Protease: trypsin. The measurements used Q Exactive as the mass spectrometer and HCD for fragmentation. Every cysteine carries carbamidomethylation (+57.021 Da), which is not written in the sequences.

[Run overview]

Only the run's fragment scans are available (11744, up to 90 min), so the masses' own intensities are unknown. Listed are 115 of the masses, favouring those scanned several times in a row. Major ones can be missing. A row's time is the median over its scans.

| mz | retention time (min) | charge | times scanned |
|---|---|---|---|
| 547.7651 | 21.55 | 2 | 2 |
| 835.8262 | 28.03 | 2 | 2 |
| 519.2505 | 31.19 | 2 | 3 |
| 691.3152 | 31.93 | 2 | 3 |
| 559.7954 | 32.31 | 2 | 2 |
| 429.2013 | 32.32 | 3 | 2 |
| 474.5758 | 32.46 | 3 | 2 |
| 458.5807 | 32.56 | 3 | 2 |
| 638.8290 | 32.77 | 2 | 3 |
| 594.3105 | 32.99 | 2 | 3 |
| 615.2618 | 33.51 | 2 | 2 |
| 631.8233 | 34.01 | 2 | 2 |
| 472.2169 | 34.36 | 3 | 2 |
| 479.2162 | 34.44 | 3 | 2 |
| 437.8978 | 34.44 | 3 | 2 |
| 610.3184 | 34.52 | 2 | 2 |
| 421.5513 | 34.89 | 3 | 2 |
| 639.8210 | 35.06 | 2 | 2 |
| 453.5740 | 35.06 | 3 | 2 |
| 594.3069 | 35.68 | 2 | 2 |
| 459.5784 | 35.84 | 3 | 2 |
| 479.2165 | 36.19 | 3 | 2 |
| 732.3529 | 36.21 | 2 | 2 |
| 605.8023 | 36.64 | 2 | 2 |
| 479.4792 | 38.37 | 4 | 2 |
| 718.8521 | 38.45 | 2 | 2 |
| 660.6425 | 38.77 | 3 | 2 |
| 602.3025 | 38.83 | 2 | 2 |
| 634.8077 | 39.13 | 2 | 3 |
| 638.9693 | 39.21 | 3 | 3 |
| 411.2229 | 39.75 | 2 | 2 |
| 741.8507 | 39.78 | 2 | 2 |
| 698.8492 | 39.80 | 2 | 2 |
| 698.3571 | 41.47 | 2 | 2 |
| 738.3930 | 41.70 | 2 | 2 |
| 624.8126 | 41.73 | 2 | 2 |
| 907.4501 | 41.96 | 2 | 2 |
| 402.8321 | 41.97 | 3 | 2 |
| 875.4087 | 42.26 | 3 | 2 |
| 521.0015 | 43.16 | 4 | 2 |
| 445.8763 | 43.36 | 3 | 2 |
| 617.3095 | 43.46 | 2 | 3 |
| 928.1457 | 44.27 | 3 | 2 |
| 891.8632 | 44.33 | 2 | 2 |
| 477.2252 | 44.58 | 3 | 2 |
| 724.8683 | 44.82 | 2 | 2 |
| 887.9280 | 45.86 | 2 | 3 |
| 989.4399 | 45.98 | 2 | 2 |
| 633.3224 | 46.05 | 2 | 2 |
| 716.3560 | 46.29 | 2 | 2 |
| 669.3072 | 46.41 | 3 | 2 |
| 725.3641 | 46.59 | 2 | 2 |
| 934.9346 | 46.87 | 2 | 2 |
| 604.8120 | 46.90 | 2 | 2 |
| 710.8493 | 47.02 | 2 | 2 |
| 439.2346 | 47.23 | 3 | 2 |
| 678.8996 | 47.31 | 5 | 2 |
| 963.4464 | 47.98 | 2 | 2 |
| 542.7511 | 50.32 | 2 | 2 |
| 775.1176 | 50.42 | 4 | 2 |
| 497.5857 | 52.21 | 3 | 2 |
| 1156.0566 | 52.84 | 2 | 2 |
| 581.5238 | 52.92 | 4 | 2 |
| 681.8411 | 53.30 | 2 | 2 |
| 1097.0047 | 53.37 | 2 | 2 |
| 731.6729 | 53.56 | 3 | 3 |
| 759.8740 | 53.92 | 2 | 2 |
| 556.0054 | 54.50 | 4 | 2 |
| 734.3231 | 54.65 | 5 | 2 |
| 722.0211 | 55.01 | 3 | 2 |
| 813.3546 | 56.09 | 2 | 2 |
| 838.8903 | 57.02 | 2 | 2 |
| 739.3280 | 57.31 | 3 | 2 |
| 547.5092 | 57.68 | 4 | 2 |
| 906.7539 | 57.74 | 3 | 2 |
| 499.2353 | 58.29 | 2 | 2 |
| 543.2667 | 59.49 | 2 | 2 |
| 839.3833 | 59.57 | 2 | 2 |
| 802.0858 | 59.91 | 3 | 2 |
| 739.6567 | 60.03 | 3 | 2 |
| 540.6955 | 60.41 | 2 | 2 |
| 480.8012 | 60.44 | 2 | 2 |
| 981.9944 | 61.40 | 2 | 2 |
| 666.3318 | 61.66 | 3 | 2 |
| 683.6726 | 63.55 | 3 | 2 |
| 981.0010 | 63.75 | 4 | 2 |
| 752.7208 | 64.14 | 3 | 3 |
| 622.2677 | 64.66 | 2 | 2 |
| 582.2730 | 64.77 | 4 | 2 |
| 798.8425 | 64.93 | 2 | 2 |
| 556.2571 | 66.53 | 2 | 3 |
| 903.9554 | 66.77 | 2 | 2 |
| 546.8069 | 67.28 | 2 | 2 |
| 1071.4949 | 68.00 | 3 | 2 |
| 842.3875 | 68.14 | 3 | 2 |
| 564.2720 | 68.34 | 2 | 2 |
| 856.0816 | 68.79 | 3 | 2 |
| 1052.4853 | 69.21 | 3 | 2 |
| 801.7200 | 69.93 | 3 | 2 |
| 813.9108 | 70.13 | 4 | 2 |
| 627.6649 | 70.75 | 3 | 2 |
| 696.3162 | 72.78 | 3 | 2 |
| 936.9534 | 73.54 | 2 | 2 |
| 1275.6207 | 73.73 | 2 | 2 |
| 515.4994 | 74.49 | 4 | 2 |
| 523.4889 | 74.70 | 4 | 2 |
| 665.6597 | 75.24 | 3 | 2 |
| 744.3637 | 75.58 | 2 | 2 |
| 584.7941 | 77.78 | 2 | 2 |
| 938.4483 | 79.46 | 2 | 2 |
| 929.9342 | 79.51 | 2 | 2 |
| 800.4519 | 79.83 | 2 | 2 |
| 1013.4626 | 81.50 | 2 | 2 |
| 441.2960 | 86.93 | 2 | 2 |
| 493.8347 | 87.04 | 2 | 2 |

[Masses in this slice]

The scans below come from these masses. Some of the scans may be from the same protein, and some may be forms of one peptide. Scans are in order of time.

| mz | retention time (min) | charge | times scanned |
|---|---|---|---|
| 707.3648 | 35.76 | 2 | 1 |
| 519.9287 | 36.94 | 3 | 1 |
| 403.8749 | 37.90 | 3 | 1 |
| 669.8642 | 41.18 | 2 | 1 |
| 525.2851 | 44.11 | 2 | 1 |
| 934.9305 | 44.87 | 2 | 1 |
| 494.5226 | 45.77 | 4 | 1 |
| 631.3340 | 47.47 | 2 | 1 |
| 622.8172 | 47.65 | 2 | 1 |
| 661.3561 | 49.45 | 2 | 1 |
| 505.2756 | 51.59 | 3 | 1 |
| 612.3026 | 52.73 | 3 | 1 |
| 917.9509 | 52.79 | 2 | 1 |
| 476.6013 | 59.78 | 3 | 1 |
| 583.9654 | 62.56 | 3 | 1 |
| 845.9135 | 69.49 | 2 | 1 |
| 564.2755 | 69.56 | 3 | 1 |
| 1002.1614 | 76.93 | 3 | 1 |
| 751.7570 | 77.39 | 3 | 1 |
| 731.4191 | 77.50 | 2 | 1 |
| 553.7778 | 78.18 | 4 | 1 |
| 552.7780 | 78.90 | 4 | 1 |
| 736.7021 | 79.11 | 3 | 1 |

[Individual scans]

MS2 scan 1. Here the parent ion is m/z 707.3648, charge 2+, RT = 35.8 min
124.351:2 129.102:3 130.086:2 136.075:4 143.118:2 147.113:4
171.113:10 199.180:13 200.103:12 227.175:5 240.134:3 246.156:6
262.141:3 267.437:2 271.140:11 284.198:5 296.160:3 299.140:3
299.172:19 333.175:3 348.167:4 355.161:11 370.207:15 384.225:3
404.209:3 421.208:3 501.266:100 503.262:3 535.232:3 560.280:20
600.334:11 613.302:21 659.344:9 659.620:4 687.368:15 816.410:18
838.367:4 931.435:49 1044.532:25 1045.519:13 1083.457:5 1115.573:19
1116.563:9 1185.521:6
Peptide call: VAQALDESVPAADK
Match probability: 99%
Peak labels:
- y1, 147.113
- y2, 262.141
- y3, 333.175
- y4, 404.209
- y5, 501.266
- y6, 600.334
- y7, 687.368
- y8, 816.410
- y9, 931.435
- y10, 1044.532
- y11, 1115.573
- b2, 171.113
- b3, 299.172
- b4, 370.207
- y1-H2O, 129.102
- y1-NH3, 130.086
- y12-H2O++, 613.302
- a2, 143.118
- int(AQ), 200.103
- int(PAA), 240.134
- int(AQA), 271.140
- int(PAAD), 355.161
- int(AQAL), 384.225

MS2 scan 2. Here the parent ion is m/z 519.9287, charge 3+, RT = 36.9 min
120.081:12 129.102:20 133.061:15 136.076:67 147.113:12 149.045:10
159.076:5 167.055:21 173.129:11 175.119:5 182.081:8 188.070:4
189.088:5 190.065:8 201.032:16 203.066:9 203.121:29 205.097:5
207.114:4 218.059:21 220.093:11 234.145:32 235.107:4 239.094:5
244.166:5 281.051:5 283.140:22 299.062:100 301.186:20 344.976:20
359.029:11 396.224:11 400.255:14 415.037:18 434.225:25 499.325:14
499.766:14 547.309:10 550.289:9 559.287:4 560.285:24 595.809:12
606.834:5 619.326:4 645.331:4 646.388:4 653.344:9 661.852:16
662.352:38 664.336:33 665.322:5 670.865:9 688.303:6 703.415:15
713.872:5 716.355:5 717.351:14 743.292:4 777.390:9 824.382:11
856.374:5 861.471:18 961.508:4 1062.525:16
Peptide call: GCQLTHSNLIAESK
Match probability: 99%
Peak labels:
- y1, 147.113
- y2, 234.145
- y4, 434.225
- y5, 547.309
- y8, 861.471
- y9++, 499.766
- y10++, 550.289
- y11++, 606.834
- y12++, 670.865
- b2, 218.059
- y1-H2O, 129.102
- y12-H2O++, 661.852
- y12-NH3++, 662.352
- a2, 190.065

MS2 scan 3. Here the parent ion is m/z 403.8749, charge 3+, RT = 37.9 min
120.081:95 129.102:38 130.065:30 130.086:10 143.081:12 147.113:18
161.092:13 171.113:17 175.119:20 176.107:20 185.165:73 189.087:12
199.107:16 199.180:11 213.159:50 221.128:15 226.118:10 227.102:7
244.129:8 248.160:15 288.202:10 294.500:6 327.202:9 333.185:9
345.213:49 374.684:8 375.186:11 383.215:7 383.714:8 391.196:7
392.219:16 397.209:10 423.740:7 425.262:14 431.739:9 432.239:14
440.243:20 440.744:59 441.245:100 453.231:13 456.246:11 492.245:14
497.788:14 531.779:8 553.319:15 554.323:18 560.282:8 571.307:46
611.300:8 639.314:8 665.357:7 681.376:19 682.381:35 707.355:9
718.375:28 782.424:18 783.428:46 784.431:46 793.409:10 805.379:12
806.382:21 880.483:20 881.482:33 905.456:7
Peptide call: FTDKFPEPTK
Match probability: 99%
Peak labels:
- y1, 147.113
- y2, 248.160
- y3, 345.213
- y5, 571.307
- y6, 718.375
- y7++, 423.740
- y9++, 531.779
- b4, 492.245
- b5, 639.314
- y1-H2O, 129.102
- y1-NH3, 130.086
- y3-H2O, 327.202
- y4-H2O, 456.246
- a2, 221.128
- int(DKF), 391.196
- immonium F, 120.081

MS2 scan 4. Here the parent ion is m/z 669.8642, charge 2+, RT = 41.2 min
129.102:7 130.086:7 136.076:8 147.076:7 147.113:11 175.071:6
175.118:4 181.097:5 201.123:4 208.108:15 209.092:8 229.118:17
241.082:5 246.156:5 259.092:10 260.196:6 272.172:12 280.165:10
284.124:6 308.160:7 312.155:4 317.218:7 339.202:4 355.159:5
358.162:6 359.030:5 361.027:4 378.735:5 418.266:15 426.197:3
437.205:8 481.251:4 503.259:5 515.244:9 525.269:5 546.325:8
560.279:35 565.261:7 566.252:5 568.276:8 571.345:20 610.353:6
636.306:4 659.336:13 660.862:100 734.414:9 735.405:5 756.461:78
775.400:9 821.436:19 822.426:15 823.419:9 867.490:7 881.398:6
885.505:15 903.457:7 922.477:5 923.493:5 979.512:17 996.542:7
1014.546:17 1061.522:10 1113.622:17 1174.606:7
Peptide call: QPVEEPLQTGIK
Match probability: 99%
Peak labels:
- y1, 147.113
- y2, 260.196
- y3, 317.218
- y4, 418.266
- y5, 546.325
- y7, 756.461
- y7++, 378.735
- y8, 885.505
- y9, 1014.546
- y10, 1113.622
- y1-H2O, 129.102
- y1-NH3, 130.086
- y8-H2O, 867.490
- y9-H2O, 996.542
- b2-H2O, 208.108
- b2-NH3, 209.092
- b3-NH3, 308.160
- b4-NH3, 437.205
- b5-H2O, 565.261
- b5-NH3, 566.252
- b7-H2O, 775.400
- b8-H2O, 903.457
- b10-H2O, 1061.522
- b11-H2O, 1174.606
- prec-H2O++, 660.862
- int(VE-CO), 201.123
- int(VE), 229.118
- int(EE-H2O), 241.082
- int(EE), 259.092
- int(PLQ), 339.202
- int(VEE), 358.162
- int(PLQTGI), 610.353

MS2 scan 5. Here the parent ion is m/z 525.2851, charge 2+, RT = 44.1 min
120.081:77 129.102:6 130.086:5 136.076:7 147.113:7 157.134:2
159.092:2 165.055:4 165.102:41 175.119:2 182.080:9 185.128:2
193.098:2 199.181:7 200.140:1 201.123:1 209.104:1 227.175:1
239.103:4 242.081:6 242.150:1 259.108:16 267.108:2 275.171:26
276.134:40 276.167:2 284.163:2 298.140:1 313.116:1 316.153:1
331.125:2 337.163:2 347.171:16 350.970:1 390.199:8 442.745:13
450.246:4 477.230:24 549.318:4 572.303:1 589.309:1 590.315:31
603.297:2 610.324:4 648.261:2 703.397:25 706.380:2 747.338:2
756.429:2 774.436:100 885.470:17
Peptide call: FQALLSDGAK
Match probability: 99%
Peak labels:
- y1, 147.113
- y3, 275.171
- y4, 390.199
- y5, 477.230
- y6, 590.315
- y7, 703.397
- y8, 774.436
- b2, 276.134
- b3, 347.171
- y1-H2O, 129.102
- y1-NH3, 130.086
- y2-H2O, 200.140
- y2-NH3, 201.123
- y6-H2O, 572.303
- y8-H2O, 756.429
- y9-NH3, 885.470
- y9-H2O++, 442.745
- b2-NH3, 259.108
- int(AL-CO), 157.134
- int(AL), 185.128
- int(LL-CO), 199.181
- int(LL), 227.175
- int(LSD-H2O), 298.140
- int(LSD), 316.153
- int(SDGA), 331.125
- immonium F, 120.081

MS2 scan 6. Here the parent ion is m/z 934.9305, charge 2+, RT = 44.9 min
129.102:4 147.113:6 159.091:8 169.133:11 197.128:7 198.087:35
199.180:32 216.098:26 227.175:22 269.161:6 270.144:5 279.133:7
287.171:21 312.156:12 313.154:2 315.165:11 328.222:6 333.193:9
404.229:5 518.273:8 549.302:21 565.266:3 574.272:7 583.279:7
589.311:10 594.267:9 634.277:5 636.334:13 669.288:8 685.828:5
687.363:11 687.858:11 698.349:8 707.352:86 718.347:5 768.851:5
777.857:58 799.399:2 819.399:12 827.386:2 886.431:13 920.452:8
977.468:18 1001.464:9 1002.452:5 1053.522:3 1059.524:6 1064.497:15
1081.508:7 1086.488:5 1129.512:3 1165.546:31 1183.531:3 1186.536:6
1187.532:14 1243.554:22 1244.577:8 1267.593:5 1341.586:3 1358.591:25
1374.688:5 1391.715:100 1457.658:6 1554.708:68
Peptide call: GSAVPVDGGQDSYSPSFAK
Match probability: 90%
Peak labels:
- y1, 147.113
- y5, 549.302
- y6, 636.334
- y7, 799.399
- y8, 886.431
- y9, 1001.464
- y10, 1129.512
- y10++, 565.266
- y11, 1186.536
- y12, 1243.554
- y13, 1358.591
- y14, 1457.658
- y15, 1554.708
- y15++, 777.857
- y16++, 827.386
- b3, 216.098
- b4, 315.165
- y1-H2O, 129.102
- y15-H2O++, 768.851
- b3-H2O, 198.087
- a4, 287.171
- int(PVD), 312.156

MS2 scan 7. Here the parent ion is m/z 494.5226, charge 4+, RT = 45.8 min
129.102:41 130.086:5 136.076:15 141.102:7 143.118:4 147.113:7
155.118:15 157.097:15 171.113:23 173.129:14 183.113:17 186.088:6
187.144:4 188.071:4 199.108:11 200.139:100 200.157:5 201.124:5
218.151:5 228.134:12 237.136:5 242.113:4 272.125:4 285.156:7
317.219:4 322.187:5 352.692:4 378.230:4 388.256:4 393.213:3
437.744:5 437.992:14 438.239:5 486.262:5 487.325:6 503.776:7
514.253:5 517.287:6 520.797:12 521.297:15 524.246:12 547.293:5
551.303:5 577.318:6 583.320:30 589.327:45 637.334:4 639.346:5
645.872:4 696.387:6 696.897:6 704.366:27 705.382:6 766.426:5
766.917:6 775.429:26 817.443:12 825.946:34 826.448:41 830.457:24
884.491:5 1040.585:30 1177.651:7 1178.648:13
Peptide call: NIPTGTTIHGVELRPGGGAK
Match probability: 99%
Peak labels:
- y1, 147.113
- y2, 218.151
- y6, 486.262
- y8++, 378.230
- y9, 884.491
- y11, 1040.585
- y11++, 520.797
- y12, 1177.651
- y12++, 589.327
- y13++, 645.872
- y14++, 696.387
- y16++, 775.429
- y16+++, 517.287
- y17++, 825.946
- y18+++, 583.320
- y18++++, 437.744
- b2, 228.134
- y1-H2O, 129.102
- y1-NH3, 130.086
- y2-NH3, 201.124
- y16-H2O++, 766.426
- y16-NH3++, 766.917
- y17-NH3++, 817.443
- a2, 200.139
- int(GV), 157.097
- int(PT-CO), 171.113
- int(GGA), 186.088
- int(PT), 199.108
- y11++ isotope, 521.297
- y17++ isotope, 826.448

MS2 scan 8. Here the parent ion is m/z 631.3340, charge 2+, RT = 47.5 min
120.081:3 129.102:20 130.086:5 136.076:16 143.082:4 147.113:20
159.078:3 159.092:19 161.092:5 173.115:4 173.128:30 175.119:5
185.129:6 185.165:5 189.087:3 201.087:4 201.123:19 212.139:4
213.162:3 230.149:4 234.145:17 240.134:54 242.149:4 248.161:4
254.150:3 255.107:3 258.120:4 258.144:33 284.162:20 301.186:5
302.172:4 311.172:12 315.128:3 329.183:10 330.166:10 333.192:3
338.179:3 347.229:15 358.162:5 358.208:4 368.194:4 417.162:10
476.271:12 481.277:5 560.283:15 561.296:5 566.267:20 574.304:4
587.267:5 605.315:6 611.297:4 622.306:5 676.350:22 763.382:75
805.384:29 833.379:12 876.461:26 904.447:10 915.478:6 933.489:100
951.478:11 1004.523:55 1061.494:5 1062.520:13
Peptide call: GSLAGLSAEEISK
Match probability: 99%
Peak labels:
- y1, 147.113
- y2, 234.145
- y3, 347.229
- y4, 476.271
- y5, 605.315
- y6, 676.350
- y7, 763.382
- y8, 876.461
- y9, 933.489
- y10, 1004.523
- b3, 258.144
- b4, 329.183
- y1-H2O, 129.102
- y1-NH3, 130.086
- y6-NH3++, 330.166
- y9-H2O, 915.478
- b3-H2O, 240.134
- b4-H2O, 311.172
- b5-H2O, 368.194
- b6-H2O, 481.277
- a3, 230.149
- a4, 301.186
- int(SL-CO), 173.128
- int(LA), 185.129
- int(AE), 201.087
- int(SL), 201.123
- int(LAG), 242.149
- int(SAEE), 417.162

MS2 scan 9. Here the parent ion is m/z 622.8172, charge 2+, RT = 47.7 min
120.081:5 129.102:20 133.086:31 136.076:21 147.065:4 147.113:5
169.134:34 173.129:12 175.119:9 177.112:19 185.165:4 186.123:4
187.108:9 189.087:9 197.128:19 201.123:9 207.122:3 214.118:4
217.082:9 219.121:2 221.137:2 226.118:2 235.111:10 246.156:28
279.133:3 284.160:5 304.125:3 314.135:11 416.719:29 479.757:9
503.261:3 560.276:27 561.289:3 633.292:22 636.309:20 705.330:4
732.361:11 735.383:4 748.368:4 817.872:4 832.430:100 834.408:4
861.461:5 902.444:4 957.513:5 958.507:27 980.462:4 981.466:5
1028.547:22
Peptide call: SEPVPVGAFDAR
Match probability: 99%
Peak labels:
- y1, 175.119
- y2, 246.156
- y6, 636.309
- y7, 735.383
- y8, 832.430
- y8++, 416.719
- y10, 1028.547
- b2, 217.082
- b3, 314.135
- b10-H2O, 981.466
- a2, 189.087
- int(PV-CO), 169.134
- int(PV), 197.128
- immonium F, 120.081

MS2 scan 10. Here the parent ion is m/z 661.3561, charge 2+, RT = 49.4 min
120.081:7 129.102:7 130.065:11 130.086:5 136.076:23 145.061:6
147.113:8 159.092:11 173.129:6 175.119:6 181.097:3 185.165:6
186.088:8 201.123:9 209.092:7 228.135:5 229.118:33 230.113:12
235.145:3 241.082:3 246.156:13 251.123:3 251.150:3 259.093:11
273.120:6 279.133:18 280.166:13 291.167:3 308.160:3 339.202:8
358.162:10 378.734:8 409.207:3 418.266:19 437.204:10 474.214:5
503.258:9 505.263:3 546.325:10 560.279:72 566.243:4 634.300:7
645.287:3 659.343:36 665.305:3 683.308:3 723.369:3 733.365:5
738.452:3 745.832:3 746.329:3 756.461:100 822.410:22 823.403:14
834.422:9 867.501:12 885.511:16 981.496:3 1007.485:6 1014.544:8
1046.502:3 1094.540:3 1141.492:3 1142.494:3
Against scan 4, this peptide measures about 17.02 Da lighter. Recurring here: that scan's y1, y4, y5, y7, y7++, y8 and y9.
Peptide call: [Gln->pyro-Glu]-QPVEEPLQTGIK
Match probability: 99%
Peak labels:
- y1, 147.113
- y4, 418.266
- y5, 546.325
- y7, 756.461
- y7++, 378.734
- y8, 885.511
- y9, 1014.544
- b2, 209.092
- b3, 308.160
- b4, 437.204
- b5, 566.243
- y1-H2O, 129.102
- y1-NH3, 130.086
- y7-H2O, 738.452
- y8-H2O, 867.501
- b6-H2O, 645.287
- a2, 181.097
- a3, 280.166
- a4, 409.207
- int(PLQ), 339.202
- int(VEE), 358.162

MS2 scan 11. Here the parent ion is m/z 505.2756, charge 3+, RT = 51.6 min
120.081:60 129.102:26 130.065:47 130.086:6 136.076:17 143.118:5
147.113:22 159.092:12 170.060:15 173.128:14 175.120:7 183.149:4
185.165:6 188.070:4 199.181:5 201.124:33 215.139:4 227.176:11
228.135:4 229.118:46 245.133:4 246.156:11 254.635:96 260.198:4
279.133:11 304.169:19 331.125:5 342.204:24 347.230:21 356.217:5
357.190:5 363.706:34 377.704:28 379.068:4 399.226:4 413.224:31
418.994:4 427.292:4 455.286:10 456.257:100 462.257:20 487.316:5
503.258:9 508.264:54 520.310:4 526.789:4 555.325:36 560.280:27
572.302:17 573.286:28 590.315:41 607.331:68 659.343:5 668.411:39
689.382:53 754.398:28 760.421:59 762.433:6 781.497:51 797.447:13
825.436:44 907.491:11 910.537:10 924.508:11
Peptide call: HRVDVFAVQDSLK
Match probability: 99%
Peak labels:
- y1, 147.113
- y2, 260.198
- y3, 347.230
- y4, 462.257
- y5, 590.315
- y6, 689.382
- y7, 760.421
- y8, 907.491
- b4, 508.264
- b4++, 254.635
- b5, 607.331
- b5++, 304.169
- b6, 754.398
- b6++, 377.704
- b7, 825.436
- b7++, 413.224
- b8, 924.508
- b9++, 526.789
- y1-H2O, 129.102
- y1-NH3, 130.086
- y5-H2O, 572.302
- y5-NH3, 573.286
- a7, 797.447
- int(SL-CO), 173.128
- int(SL), 201.124
- int(VQ), 228.135
- int(QDS), 331.125
- immonium F, 120.081

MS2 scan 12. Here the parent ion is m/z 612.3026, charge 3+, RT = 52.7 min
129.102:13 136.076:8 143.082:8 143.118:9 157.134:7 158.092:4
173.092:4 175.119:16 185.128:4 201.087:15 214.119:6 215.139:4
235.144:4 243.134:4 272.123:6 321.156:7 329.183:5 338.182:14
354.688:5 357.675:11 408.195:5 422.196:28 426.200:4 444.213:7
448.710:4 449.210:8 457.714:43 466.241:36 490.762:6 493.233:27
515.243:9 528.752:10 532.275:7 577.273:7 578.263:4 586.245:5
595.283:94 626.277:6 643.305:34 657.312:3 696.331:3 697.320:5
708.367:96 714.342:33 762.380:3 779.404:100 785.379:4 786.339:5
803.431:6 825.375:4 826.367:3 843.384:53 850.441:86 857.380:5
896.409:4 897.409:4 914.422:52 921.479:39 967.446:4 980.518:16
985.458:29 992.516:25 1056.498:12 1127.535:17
Peptide call: KAEDAQAEAAAALEQYR
Match probability: 99%
Peak labels:
- y1, 175.119
- y2, 338.182
- y3, 466.241
- y4, 595.283
- y5, 708.367
- y5++, 354.688
- y6, 779.404
- y7, 850.441
- y8, 921.479
- y9, 992.516
- b3, 329.183
- b4, 444.213
- b5, 515.243
- b6, 643.305
- b7, 714.342
- b7++, 357.675
- b8, 843.384
- b8++, 422.196
- b9, 914.422
- b9++, 457.714
- b10, 985.458
- b10++, 493.233
- b11, 1056.498
- b11++, 528.752
- b12, 1127.535
- y1-NH3, 158.092
- y2-NH3, 321.156
- y3-NH3, 449.210
- y4-H2O, 577.273
- y4-NH3, 578.263
- y6-NH3, 762.380
- b4-H2O, 426.200
- b6-NH3, 626.277
- b7-H2O, 696.331
- b7-NH3, 697.320
- b8-H2O, 825.375
- b9-H2O, 896.409
- b9-H2O++, 448.710
- b10-H2O, 967.446
- int(AA), 143.082
- int(AL-CO), 157.134
- int(AE-CO), 173.092
- int(AL), 185.128
- int(AE), 201.087
- int(AAA), 214.119
- int(LE-CO), 215.139
- int(LE), 243.134
- int(AEA), 272.123
- immonium Y, 136.076

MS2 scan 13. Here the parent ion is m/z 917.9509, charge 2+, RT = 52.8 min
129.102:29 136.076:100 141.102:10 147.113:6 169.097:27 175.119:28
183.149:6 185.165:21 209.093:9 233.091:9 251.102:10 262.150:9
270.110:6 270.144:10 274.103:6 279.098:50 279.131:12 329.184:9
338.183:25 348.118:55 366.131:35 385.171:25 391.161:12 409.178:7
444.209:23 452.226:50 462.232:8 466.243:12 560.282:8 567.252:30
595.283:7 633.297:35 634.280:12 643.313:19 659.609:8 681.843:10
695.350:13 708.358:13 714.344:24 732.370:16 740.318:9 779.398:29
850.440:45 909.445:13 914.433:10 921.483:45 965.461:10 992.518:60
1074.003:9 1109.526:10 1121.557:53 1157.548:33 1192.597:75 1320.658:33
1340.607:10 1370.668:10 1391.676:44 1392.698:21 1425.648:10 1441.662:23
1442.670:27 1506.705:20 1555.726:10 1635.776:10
Same neutral mass as scan 12, in a different charge state and at about the same time. Shared peaks include that scan's y2, y3, y4, y5, y6, y7, y8 and y9.
Peptide call: KAEDAQAEAAAALEQYR
Match probability: 99%
Peak labels:
- y1, 175.119
- y2, 338.183
- y3, 466.243
- y4, 595.283
- y5, 708.358
- y6, 779.398
- y7, 850.440
- y8, 921.483
- y9, 992.518
- y10, 1121.557
- y11, 1192.597
- y12, 1320.658
- y13, 1391.676
- y14, 1506.705
- y15, 1635.776
- b3, 329.184
- b4, 444.209
- b6, 643.313
- b7, 714.344
- b9, 914.433
- b12-H2O, 1109.526
- prec-NH3++, 909.445
- immonium Y, 136.076

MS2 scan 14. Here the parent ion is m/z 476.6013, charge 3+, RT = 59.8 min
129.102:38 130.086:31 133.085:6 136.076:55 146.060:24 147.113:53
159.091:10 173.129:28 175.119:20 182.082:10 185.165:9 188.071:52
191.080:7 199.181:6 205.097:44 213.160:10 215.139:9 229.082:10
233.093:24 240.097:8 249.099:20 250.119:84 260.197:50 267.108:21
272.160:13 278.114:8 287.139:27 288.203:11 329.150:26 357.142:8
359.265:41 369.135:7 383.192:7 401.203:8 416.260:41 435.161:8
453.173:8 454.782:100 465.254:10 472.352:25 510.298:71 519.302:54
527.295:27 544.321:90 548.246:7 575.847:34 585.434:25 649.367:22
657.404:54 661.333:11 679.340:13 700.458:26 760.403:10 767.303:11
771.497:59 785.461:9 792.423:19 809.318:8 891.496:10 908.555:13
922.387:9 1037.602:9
Peptide call: NYIEHADLLVIK
Match probability: 99%
Peak labels:
- y1, 147.113
- y2, 260.197
- y3, 359.265
- y4, 472.352
- y5, 585.434
- y6, 700.458
- y7, 771.497
- y8, 908.555
- y8++, 454.782
- y9, 1037.602
- y9++, 519.302
- y10++, 575.847
- b2, 278.114
- b5++, 329.150
- y1-H2O, 129.102
- y1-NH3, 130.086
- y9-H2O++, 510.298
- a2, 250.119
- int(LV-CO), 185.165
- int(LV), 213.160
- int(EH-H2O), 249.099
- int(EH), 267.108
- int(EHAD), 453.173
- immonium Y, 136.076

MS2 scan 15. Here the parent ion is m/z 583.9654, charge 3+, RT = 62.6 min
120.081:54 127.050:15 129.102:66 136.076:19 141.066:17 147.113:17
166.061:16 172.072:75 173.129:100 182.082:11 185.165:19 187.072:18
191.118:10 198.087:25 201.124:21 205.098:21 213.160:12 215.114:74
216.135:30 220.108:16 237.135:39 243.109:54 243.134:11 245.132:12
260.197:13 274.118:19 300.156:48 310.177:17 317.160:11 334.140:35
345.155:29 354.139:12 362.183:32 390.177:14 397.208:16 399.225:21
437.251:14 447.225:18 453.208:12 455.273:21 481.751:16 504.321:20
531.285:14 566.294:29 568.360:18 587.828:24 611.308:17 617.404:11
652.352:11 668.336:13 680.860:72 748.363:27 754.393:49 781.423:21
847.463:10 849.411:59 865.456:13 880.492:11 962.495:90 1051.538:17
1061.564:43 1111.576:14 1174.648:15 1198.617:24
Peptide call: GGGAFGELVITHDVSKY
Match probability: 99%
Peak labels:
- y1, 182.082
- y2, 310.177
- y3, 397.208
- y5, 611.308
- y6, 748.363
- y7, 849.411
- y8, 962.495
- y8++, 481.751
- y9, 1061.564
- y9++, 531.285
- y10, 1174.648
- y10++, 587.828
- y11++, 652.352
- y12++, 680.860
- y13++, 754.393
- b3, 172.072
- b4, 243.109
- b5, 390.177
- b14-H2O++, 668.336
- a4, 215.114
- a5, 362.183
- int(LV-CO), 185.165
- int(GE), 187.072
- int(FG), 205.098
- int(LV), 213.160
- int(SK), 216.135
- int(EL), 243.134
- int(GEL), 300.156
- int(FGE), 334.140
- int(THD), 354.139
- int(GELV), 399.225
- int(FGEL), 447.225
- int(THDV), 453.208
- immonium F, 120.081
- immonium Y, 136.076

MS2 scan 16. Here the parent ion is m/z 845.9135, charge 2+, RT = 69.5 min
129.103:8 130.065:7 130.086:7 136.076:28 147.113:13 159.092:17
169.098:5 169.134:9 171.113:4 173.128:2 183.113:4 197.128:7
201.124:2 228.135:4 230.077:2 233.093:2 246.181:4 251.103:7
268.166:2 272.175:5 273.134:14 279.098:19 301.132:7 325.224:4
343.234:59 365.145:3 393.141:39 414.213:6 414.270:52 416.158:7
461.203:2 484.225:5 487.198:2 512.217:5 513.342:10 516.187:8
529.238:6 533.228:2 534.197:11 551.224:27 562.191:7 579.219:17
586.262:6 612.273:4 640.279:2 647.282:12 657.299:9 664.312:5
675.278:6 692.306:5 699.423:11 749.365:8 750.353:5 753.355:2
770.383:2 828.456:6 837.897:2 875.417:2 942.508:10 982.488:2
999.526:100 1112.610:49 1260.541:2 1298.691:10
Peptide call: YDNWIGNEWVAPVK
Match probability: 99%
Peak labels:
- y1, 147.113
- y2, 246.181
- y3, 343.234
- y4, 414.270
- y5, 513.342
- y6, 699.423
- y7, 828.456
- y8, 942.508
- y9, 999.526
- y10, 1112.610
- y11, 1298.691
- b2, 279.098
- b3, 393.141
- b4, 579.219
- b5, 692.306
- y1-H2O, 129.103
- y1-NH3, 130.086
- y3-H2O, 325.224
- b4-NH3, 562.191
- b5-NH3, 675.278
- b10-NH3, 1260.541
- a2, 251.103
- a3, 365.145
- a4, 551.224
- a5, 664.312
- int(AP), 169.098
- int(PV-CO), 169.134
- int(IG), 171.113
- int(PV), 197.128
- int(DN), 230.077
- int(VAP), 268.166
- int(NW-CO), 273.134
- int(NW), 301.132
- int(NWI), 414.213
- int(DNW), 416.158
- int(DNWI), 529.238
- immonium Y, 136.076
- immonium W, 159.092

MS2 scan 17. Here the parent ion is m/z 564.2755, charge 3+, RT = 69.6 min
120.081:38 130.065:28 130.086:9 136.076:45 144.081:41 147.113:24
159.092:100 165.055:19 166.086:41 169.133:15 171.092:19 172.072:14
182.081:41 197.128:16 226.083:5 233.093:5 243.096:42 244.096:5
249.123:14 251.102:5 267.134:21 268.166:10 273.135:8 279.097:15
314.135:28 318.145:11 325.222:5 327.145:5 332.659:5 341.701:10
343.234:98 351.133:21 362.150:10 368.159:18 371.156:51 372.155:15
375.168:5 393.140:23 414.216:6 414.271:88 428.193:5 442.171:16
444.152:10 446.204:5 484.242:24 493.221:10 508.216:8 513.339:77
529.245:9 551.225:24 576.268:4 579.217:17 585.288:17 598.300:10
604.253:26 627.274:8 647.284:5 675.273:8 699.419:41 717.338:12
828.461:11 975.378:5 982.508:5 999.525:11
The same neutral mass as scan 16, in a different charge state and at about the same time. Shared peaks include scan 16's b4, y1, y3, y4, y5, y6, y7 and y9.
Peptide call: YDNWIGNEWVAPVK
Match probability: 90%
Peak labels:
- y1, 147.113
- y3, 343.234
- y4, 414.271
- y5, 513.339
- y6, 699.419
- y7, 828.461
- y9, 999.525
- b2, 279.097
- b3, 393.140
- b4, 579.217
- y1-NH3, 130.086
- y3-H2O, 325.222
- y6-NH3++, 341.701
- y9-NH3, 982.508
- b5-NH3, 675.273
- b8-NH3, 975.378
- a2, 251.102
- a4, 551.225
- int(PV-CO), 169.133
- int(GN), 172.072
- int(PV), 197.128
- int(VAP), 268.166
- int(NWI), 414.216
- immonium Y, 136.076
- immonium W, 159.092

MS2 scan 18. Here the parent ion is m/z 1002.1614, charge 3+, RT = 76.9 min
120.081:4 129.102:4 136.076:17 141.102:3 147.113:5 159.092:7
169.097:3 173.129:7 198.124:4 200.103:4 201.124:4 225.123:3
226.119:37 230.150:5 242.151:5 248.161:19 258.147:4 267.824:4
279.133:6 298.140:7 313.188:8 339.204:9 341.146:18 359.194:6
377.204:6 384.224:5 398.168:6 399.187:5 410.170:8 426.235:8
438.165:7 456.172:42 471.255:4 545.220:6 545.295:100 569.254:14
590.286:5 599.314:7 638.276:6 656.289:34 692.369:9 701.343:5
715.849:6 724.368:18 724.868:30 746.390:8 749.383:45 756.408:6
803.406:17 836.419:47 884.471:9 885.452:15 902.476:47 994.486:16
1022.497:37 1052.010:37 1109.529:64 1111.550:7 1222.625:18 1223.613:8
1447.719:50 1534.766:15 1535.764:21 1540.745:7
Peptide call: LAQASGAFGVPGGEDISPQLSWSGFPAETK
Match probability: 99%
Peak labels:
- y1, 147.113
- y2, 248.161
- y3, 377.204
- y5, 545.295
- y6, 692.369
- y7, 749.383
- y8, 836.419
- y9, 1022.497
- y10, 1109.529
- y11, 1222.625
- y13, 1447.719
- y13++, 724.368
- y14, 1534.766
- y20++, 1052.010
- b3, 313.188
- b4, 384.224
- b5, 471.255
- b7, 599.314
- b8, 746.390
- b9, 803.406
- b10, 902.476
- y1-H2O, 129.102
- y2-H2O, 230.150
- y3-H2O, 359.194
- y13-NH3++, 715.849
- y19-H2O++, 994.486
- b10-H2O, 884.471
- b10-NH3, 885.452
- b17-NH3, 1540.745
- int(PA-CO), 141.102
- int(PA), 169.097
- int(IS-CO), 173.129
- int(PQ-CO), 198.124
- int(AQ), 200.103
- int(IS), 201.124
- int(PQ), 226.119
- int(QL), 242.151
- int(PAE), 298.140
- int(PQL), 339.204
- int(PGGE), 341.146
- int(PAET), 399.187
- int(ISPQ), 426.235
- int(PGGED), 456.172
- int(PGGEDI), 569.254
- immonium F, 120.081
- immonium W, 159.092
- y13++ isotope, 724.868
- y14 isotope, 1535.764

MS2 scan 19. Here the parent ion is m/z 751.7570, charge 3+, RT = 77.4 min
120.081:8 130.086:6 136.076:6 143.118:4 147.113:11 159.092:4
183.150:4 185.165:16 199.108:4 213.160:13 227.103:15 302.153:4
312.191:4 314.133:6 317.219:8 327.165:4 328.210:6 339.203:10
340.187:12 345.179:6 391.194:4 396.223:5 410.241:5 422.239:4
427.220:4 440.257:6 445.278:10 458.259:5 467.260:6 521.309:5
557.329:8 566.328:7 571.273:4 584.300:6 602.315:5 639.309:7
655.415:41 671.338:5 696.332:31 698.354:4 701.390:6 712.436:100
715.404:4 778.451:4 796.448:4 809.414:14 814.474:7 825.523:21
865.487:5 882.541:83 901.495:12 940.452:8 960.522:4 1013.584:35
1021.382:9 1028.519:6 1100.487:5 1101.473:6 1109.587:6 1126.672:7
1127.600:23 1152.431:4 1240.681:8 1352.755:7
Peptide call: IVSTGVSGLSPEIMGLGPIQAVK
Match probability: 99%
Peak labels:
- y1, 147.113
- y3, 317.219
- y4, 445.278
- y6, 655.415
- y6++, 328.210
- y7, 712.436
- y8, 825.523
- y9, 882.541
- y10, 1013.584
- y11, 1126.672
- y13, 1352.755
- b2, 213.160
- b5, 458.259
- b6, 557.329
- b8, 701.390
- b9, 814.474
- b10, 901.495
- b12, 1127.600
- b13, 1240.681
- y1-NH3, 130.086
- b5-H2O, 440.257
- b9-H2O, 796.448
- b12-H2O, 1109.587
- a2, 185.165
- int(PE-CO), 199.108
- int(PE), 227.103
- int(IMG), 302.153
- int(SPE), 314.133
- int(PIQ), 339.203
- int(PEI), 340.187
- int(VSTG), 345.179
- int(GPIQ), 396.223
- int(PIQA), 410.241
- int(LSPE), 427.220

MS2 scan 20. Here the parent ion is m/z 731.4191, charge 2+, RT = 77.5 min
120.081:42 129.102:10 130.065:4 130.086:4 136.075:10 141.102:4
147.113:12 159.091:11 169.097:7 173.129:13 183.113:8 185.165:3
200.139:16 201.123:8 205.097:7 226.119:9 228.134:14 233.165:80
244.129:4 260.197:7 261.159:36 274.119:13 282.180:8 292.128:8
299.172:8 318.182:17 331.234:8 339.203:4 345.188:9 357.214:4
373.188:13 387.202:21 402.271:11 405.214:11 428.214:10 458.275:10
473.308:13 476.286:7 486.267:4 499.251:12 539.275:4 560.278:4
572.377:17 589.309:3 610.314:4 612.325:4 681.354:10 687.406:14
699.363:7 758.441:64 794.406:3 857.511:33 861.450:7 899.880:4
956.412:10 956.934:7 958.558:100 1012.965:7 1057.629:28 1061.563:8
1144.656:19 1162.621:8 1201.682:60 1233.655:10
Peptide call: LFGSVTVADVAAAIK
Match probability: 99%
Peak labels:
- y1, 147.113
- y2, 260.197
- y3, 331.234
- y4, 402.271
- y5, 473.308
- y6, 572.377
- y7, 687.406
- y8, 758.441
- y9, 857.511
- y10, 958.558
- y11, 1057.629
- y12, 1144.656
- y13, 1201.682
- b2, 261.159
- b3, 318.182
- b4, 405.214
- y1-H2O, 129.102
- y1-NH3, 130.086
- b4-H2O, 387.202
- b5-H2O, 486.267
- a2, 233.165
- int(VT-CO), 173.129
- int(VT-H2O), 183.113
- int(VT), 201.123
- int(FG), 205.097
- int(GSV-H2O), 226.119
- int(GSV), 244.129
- int(FGS-H2O), 274.119
- int(FGS), 292.128
- immonium F, 120.081

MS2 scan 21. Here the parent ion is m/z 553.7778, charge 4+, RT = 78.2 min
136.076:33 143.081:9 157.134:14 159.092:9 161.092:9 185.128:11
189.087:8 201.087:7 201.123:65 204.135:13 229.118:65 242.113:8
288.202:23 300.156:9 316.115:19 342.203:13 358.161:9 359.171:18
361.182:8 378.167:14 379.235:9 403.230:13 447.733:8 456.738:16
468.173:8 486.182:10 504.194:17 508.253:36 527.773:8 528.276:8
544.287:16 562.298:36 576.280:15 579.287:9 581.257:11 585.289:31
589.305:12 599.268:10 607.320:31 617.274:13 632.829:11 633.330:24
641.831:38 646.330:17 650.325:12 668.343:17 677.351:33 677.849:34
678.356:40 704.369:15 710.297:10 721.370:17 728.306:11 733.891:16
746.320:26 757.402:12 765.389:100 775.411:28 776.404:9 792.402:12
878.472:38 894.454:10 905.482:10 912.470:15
Peptide call: STAEDIELALDAAHAAAPAW[Trp->Kynurenin]GK
Match probability: 85%
Peak labels:
- y2, 204.135
- y5, 562.298
- y6, 633.330
- y7, 704.369
- y8, 775.411
- y9, 912.470
- y9++, 456.738
- y11++, 527.773
- y12++, 585.289
- y13++, 641.831
- y14++, 677.351
- y15++, 733.891
- b2, 189.087
- b5, 504.194
- b6, 617.274
- b7, 746.320
- y12-H2O++, 576.280
- y13-H2O++, 632.829
- y14-H2O++, 668.343
- b3-H2O, 242.113
- b5-H2O, 486.182
- b6-H2O, 599.268
- b7-H2O, 728.306
- a2, 161.092
- int(ALD), 300.156
- int(AED), 316.115
- int(EDI), 358.161
- int(PAW[Trp->Kynurenin]), 359.171
- immonium W, 159.092
- y11++ isotope, 528.276
- y14++ isotope, 677.849
- y14++ 2nd isotope, 678.356

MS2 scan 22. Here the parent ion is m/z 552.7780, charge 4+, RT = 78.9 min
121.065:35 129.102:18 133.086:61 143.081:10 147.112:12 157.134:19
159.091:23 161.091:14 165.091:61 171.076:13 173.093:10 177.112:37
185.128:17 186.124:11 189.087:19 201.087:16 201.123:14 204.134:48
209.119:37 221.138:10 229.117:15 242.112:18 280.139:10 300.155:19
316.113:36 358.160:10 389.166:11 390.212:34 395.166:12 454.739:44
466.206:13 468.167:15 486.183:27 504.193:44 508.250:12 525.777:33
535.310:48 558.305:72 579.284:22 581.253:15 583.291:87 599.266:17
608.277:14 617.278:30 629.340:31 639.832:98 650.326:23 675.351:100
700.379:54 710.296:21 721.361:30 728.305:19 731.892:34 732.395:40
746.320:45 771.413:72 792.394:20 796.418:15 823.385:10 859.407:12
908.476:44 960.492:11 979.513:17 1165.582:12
Against scan 21, this peptide measures about 4.00 Da lighter. The peaks in common include that scan's b2, b5, b6, b7 and y2. Shifted by that mass: that scan's y5 to 558.305, y6 to 629.340, y7 to 700.379, y8 to 771.413, y9 to 908.476.
Peptide call: STAEDIELALDAAHAAAPAWGK
Match probability: 99%
Peak labels:
- y1, 147.112
- y2, 204.134
- y3, 390.212
- y5, 558.305
- y6, 629.340
- y7, 700.379
- y8, 771.413
- y9, 908.476
- y9++, 454.739
- y10, 979.513
- y11++, 525.777
- y12, 1165.582
- y12++, 583.291
- y13++, 639.832
- y14++, 675.351
- y15++, 731.892
- y16++, 796.418
- y19+++, 650.326
- b2, 189.087
- b4, 389.166
- b5, 504.193
- b6, 617.278
- b7, 746.320
- b8, 859.407
- y1-H2O, 129.102
- y2-H2O, 186.124
- b2-H2O, 171.076
- b3-H2O, 242.112
- b5-H2O, 486.183
- b6-H2O, 599.266
- b7-H2O, 728.305
- a2, 161.091
- int(AA), 143.081
- int(LA-CO), 157.134
- int(TA), 173.093
- int(LA), 185.128
- int(AE), 201.087
- int(DI-CO), 201.123
- int(DI), 229.117
- int(AAH), 280.139
- int(ALD), 300.155
- int(AED), 316.113
- int(EDI), 358.160
- int(DAAH), 395.166
- immonium W, 159.091
- y15++ isotope, 732.395

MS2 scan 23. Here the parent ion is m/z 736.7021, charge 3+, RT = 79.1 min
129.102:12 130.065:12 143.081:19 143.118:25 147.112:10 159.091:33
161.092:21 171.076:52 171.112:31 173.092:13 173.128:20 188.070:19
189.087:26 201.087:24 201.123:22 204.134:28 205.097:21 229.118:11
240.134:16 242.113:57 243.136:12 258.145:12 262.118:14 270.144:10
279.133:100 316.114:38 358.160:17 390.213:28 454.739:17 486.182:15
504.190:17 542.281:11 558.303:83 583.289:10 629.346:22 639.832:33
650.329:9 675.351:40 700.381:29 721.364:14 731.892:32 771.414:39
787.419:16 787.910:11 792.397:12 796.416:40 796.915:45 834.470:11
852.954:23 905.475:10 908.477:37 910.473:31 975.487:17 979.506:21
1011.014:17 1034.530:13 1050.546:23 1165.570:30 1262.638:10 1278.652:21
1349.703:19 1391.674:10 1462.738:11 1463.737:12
Same neutral mass as scan 22, in a different charge state and at about the same time. Recurring here: scan 22's y10, y12, y12++, y13++, y14++, y15++, y16++ and y19+++.
Peptide call: STAEDIELALDAAHAAAPAWGK
Match probability: 99%
Peak labels:
- y1, 147.112
- y2, 204.134
- y3, 390.213
- y5, 558.303
- y6, 629.346
- y7, 700.381
- y8, 771.414
- y9, 908.477
- y9++, 454.739
- y10, 979.506
- y11, 1050.546
- y12, 1165.570
- y12++, 583.289
- y13, 1278.652
- y13++, 639.832
- y14, 1349.703
- y14++, 675.351
- y15++, 731.892
- y16++, 796.416
- y17++, 852.954
- y18++, 910.473
- y19+++, 650.329
- b2, 189.087
- b5, 504.190
- y1-H2O, 129.102
- y16-NH3++, 787.910
- b2-H2O, 171.076
- b3-H2O, 242.113
- b5-H2O, 486.182
- a2, 161.092
- int(AA), 143.081
- int(TA), 173.092
- int(AE), 201.087
- int(DI-CO), 201.123
- int(DI), 229.118
- int(AAP), 240.134
- int(IE), 243.136
- int(AED), 316.114
- int(EDI), 358.160
- immonium W, 159.091
- y16++ isotope, 796.915

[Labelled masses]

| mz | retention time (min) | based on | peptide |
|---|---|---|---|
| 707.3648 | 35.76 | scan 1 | VAQALDESVPAADK |
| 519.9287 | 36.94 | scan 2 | GCQLTHSNLIAESK |
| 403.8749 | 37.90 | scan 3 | FTDKFPEPTK |
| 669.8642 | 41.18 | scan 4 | QPVEEPLQTGIK |
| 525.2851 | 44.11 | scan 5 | FQALLSDGAK |
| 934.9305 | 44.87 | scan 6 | GSAVPVDGGQDSYSPSFAK |
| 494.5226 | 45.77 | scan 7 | NIPTGTTIHGVELRPGGGAK |
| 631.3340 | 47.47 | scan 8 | GSLAGLSAEEISK |
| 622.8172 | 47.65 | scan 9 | SEPVPVGAFDAR |
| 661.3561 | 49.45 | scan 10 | [Gln->pyro-Glu]-QPVEEPLQTGIK |
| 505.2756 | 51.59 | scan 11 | HRVDVFAVQDSLK |
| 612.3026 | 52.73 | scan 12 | KAEDAQAEAAAALEQYR |
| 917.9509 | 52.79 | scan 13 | KAEDAQAEAAAALEQYR |
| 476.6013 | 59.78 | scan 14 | NYIEHADLLVIK |
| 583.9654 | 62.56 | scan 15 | GGGAFGELVITHDVSKY |
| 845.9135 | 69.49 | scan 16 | YDNWIGNEWVAPVK |
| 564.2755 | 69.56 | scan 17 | YDNWIGNEWVAPVK |
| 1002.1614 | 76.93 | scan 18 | LAQASGAFGVPGGEDISPQLSWSGFPAETK |
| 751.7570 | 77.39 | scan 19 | IVSTGVSGLSPEIMGLGPIQAVK |
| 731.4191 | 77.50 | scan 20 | LFGSVTVADVAAAIK |
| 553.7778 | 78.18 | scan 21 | STAEDIELALDAAHAAAPAW[Trp->Kynurenin]GK |
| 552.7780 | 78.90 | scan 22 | STAEDIELALDAAHAAAPAWGK |
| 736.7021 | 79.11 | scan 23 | STAEDIELALDAAHAAAPAWGK |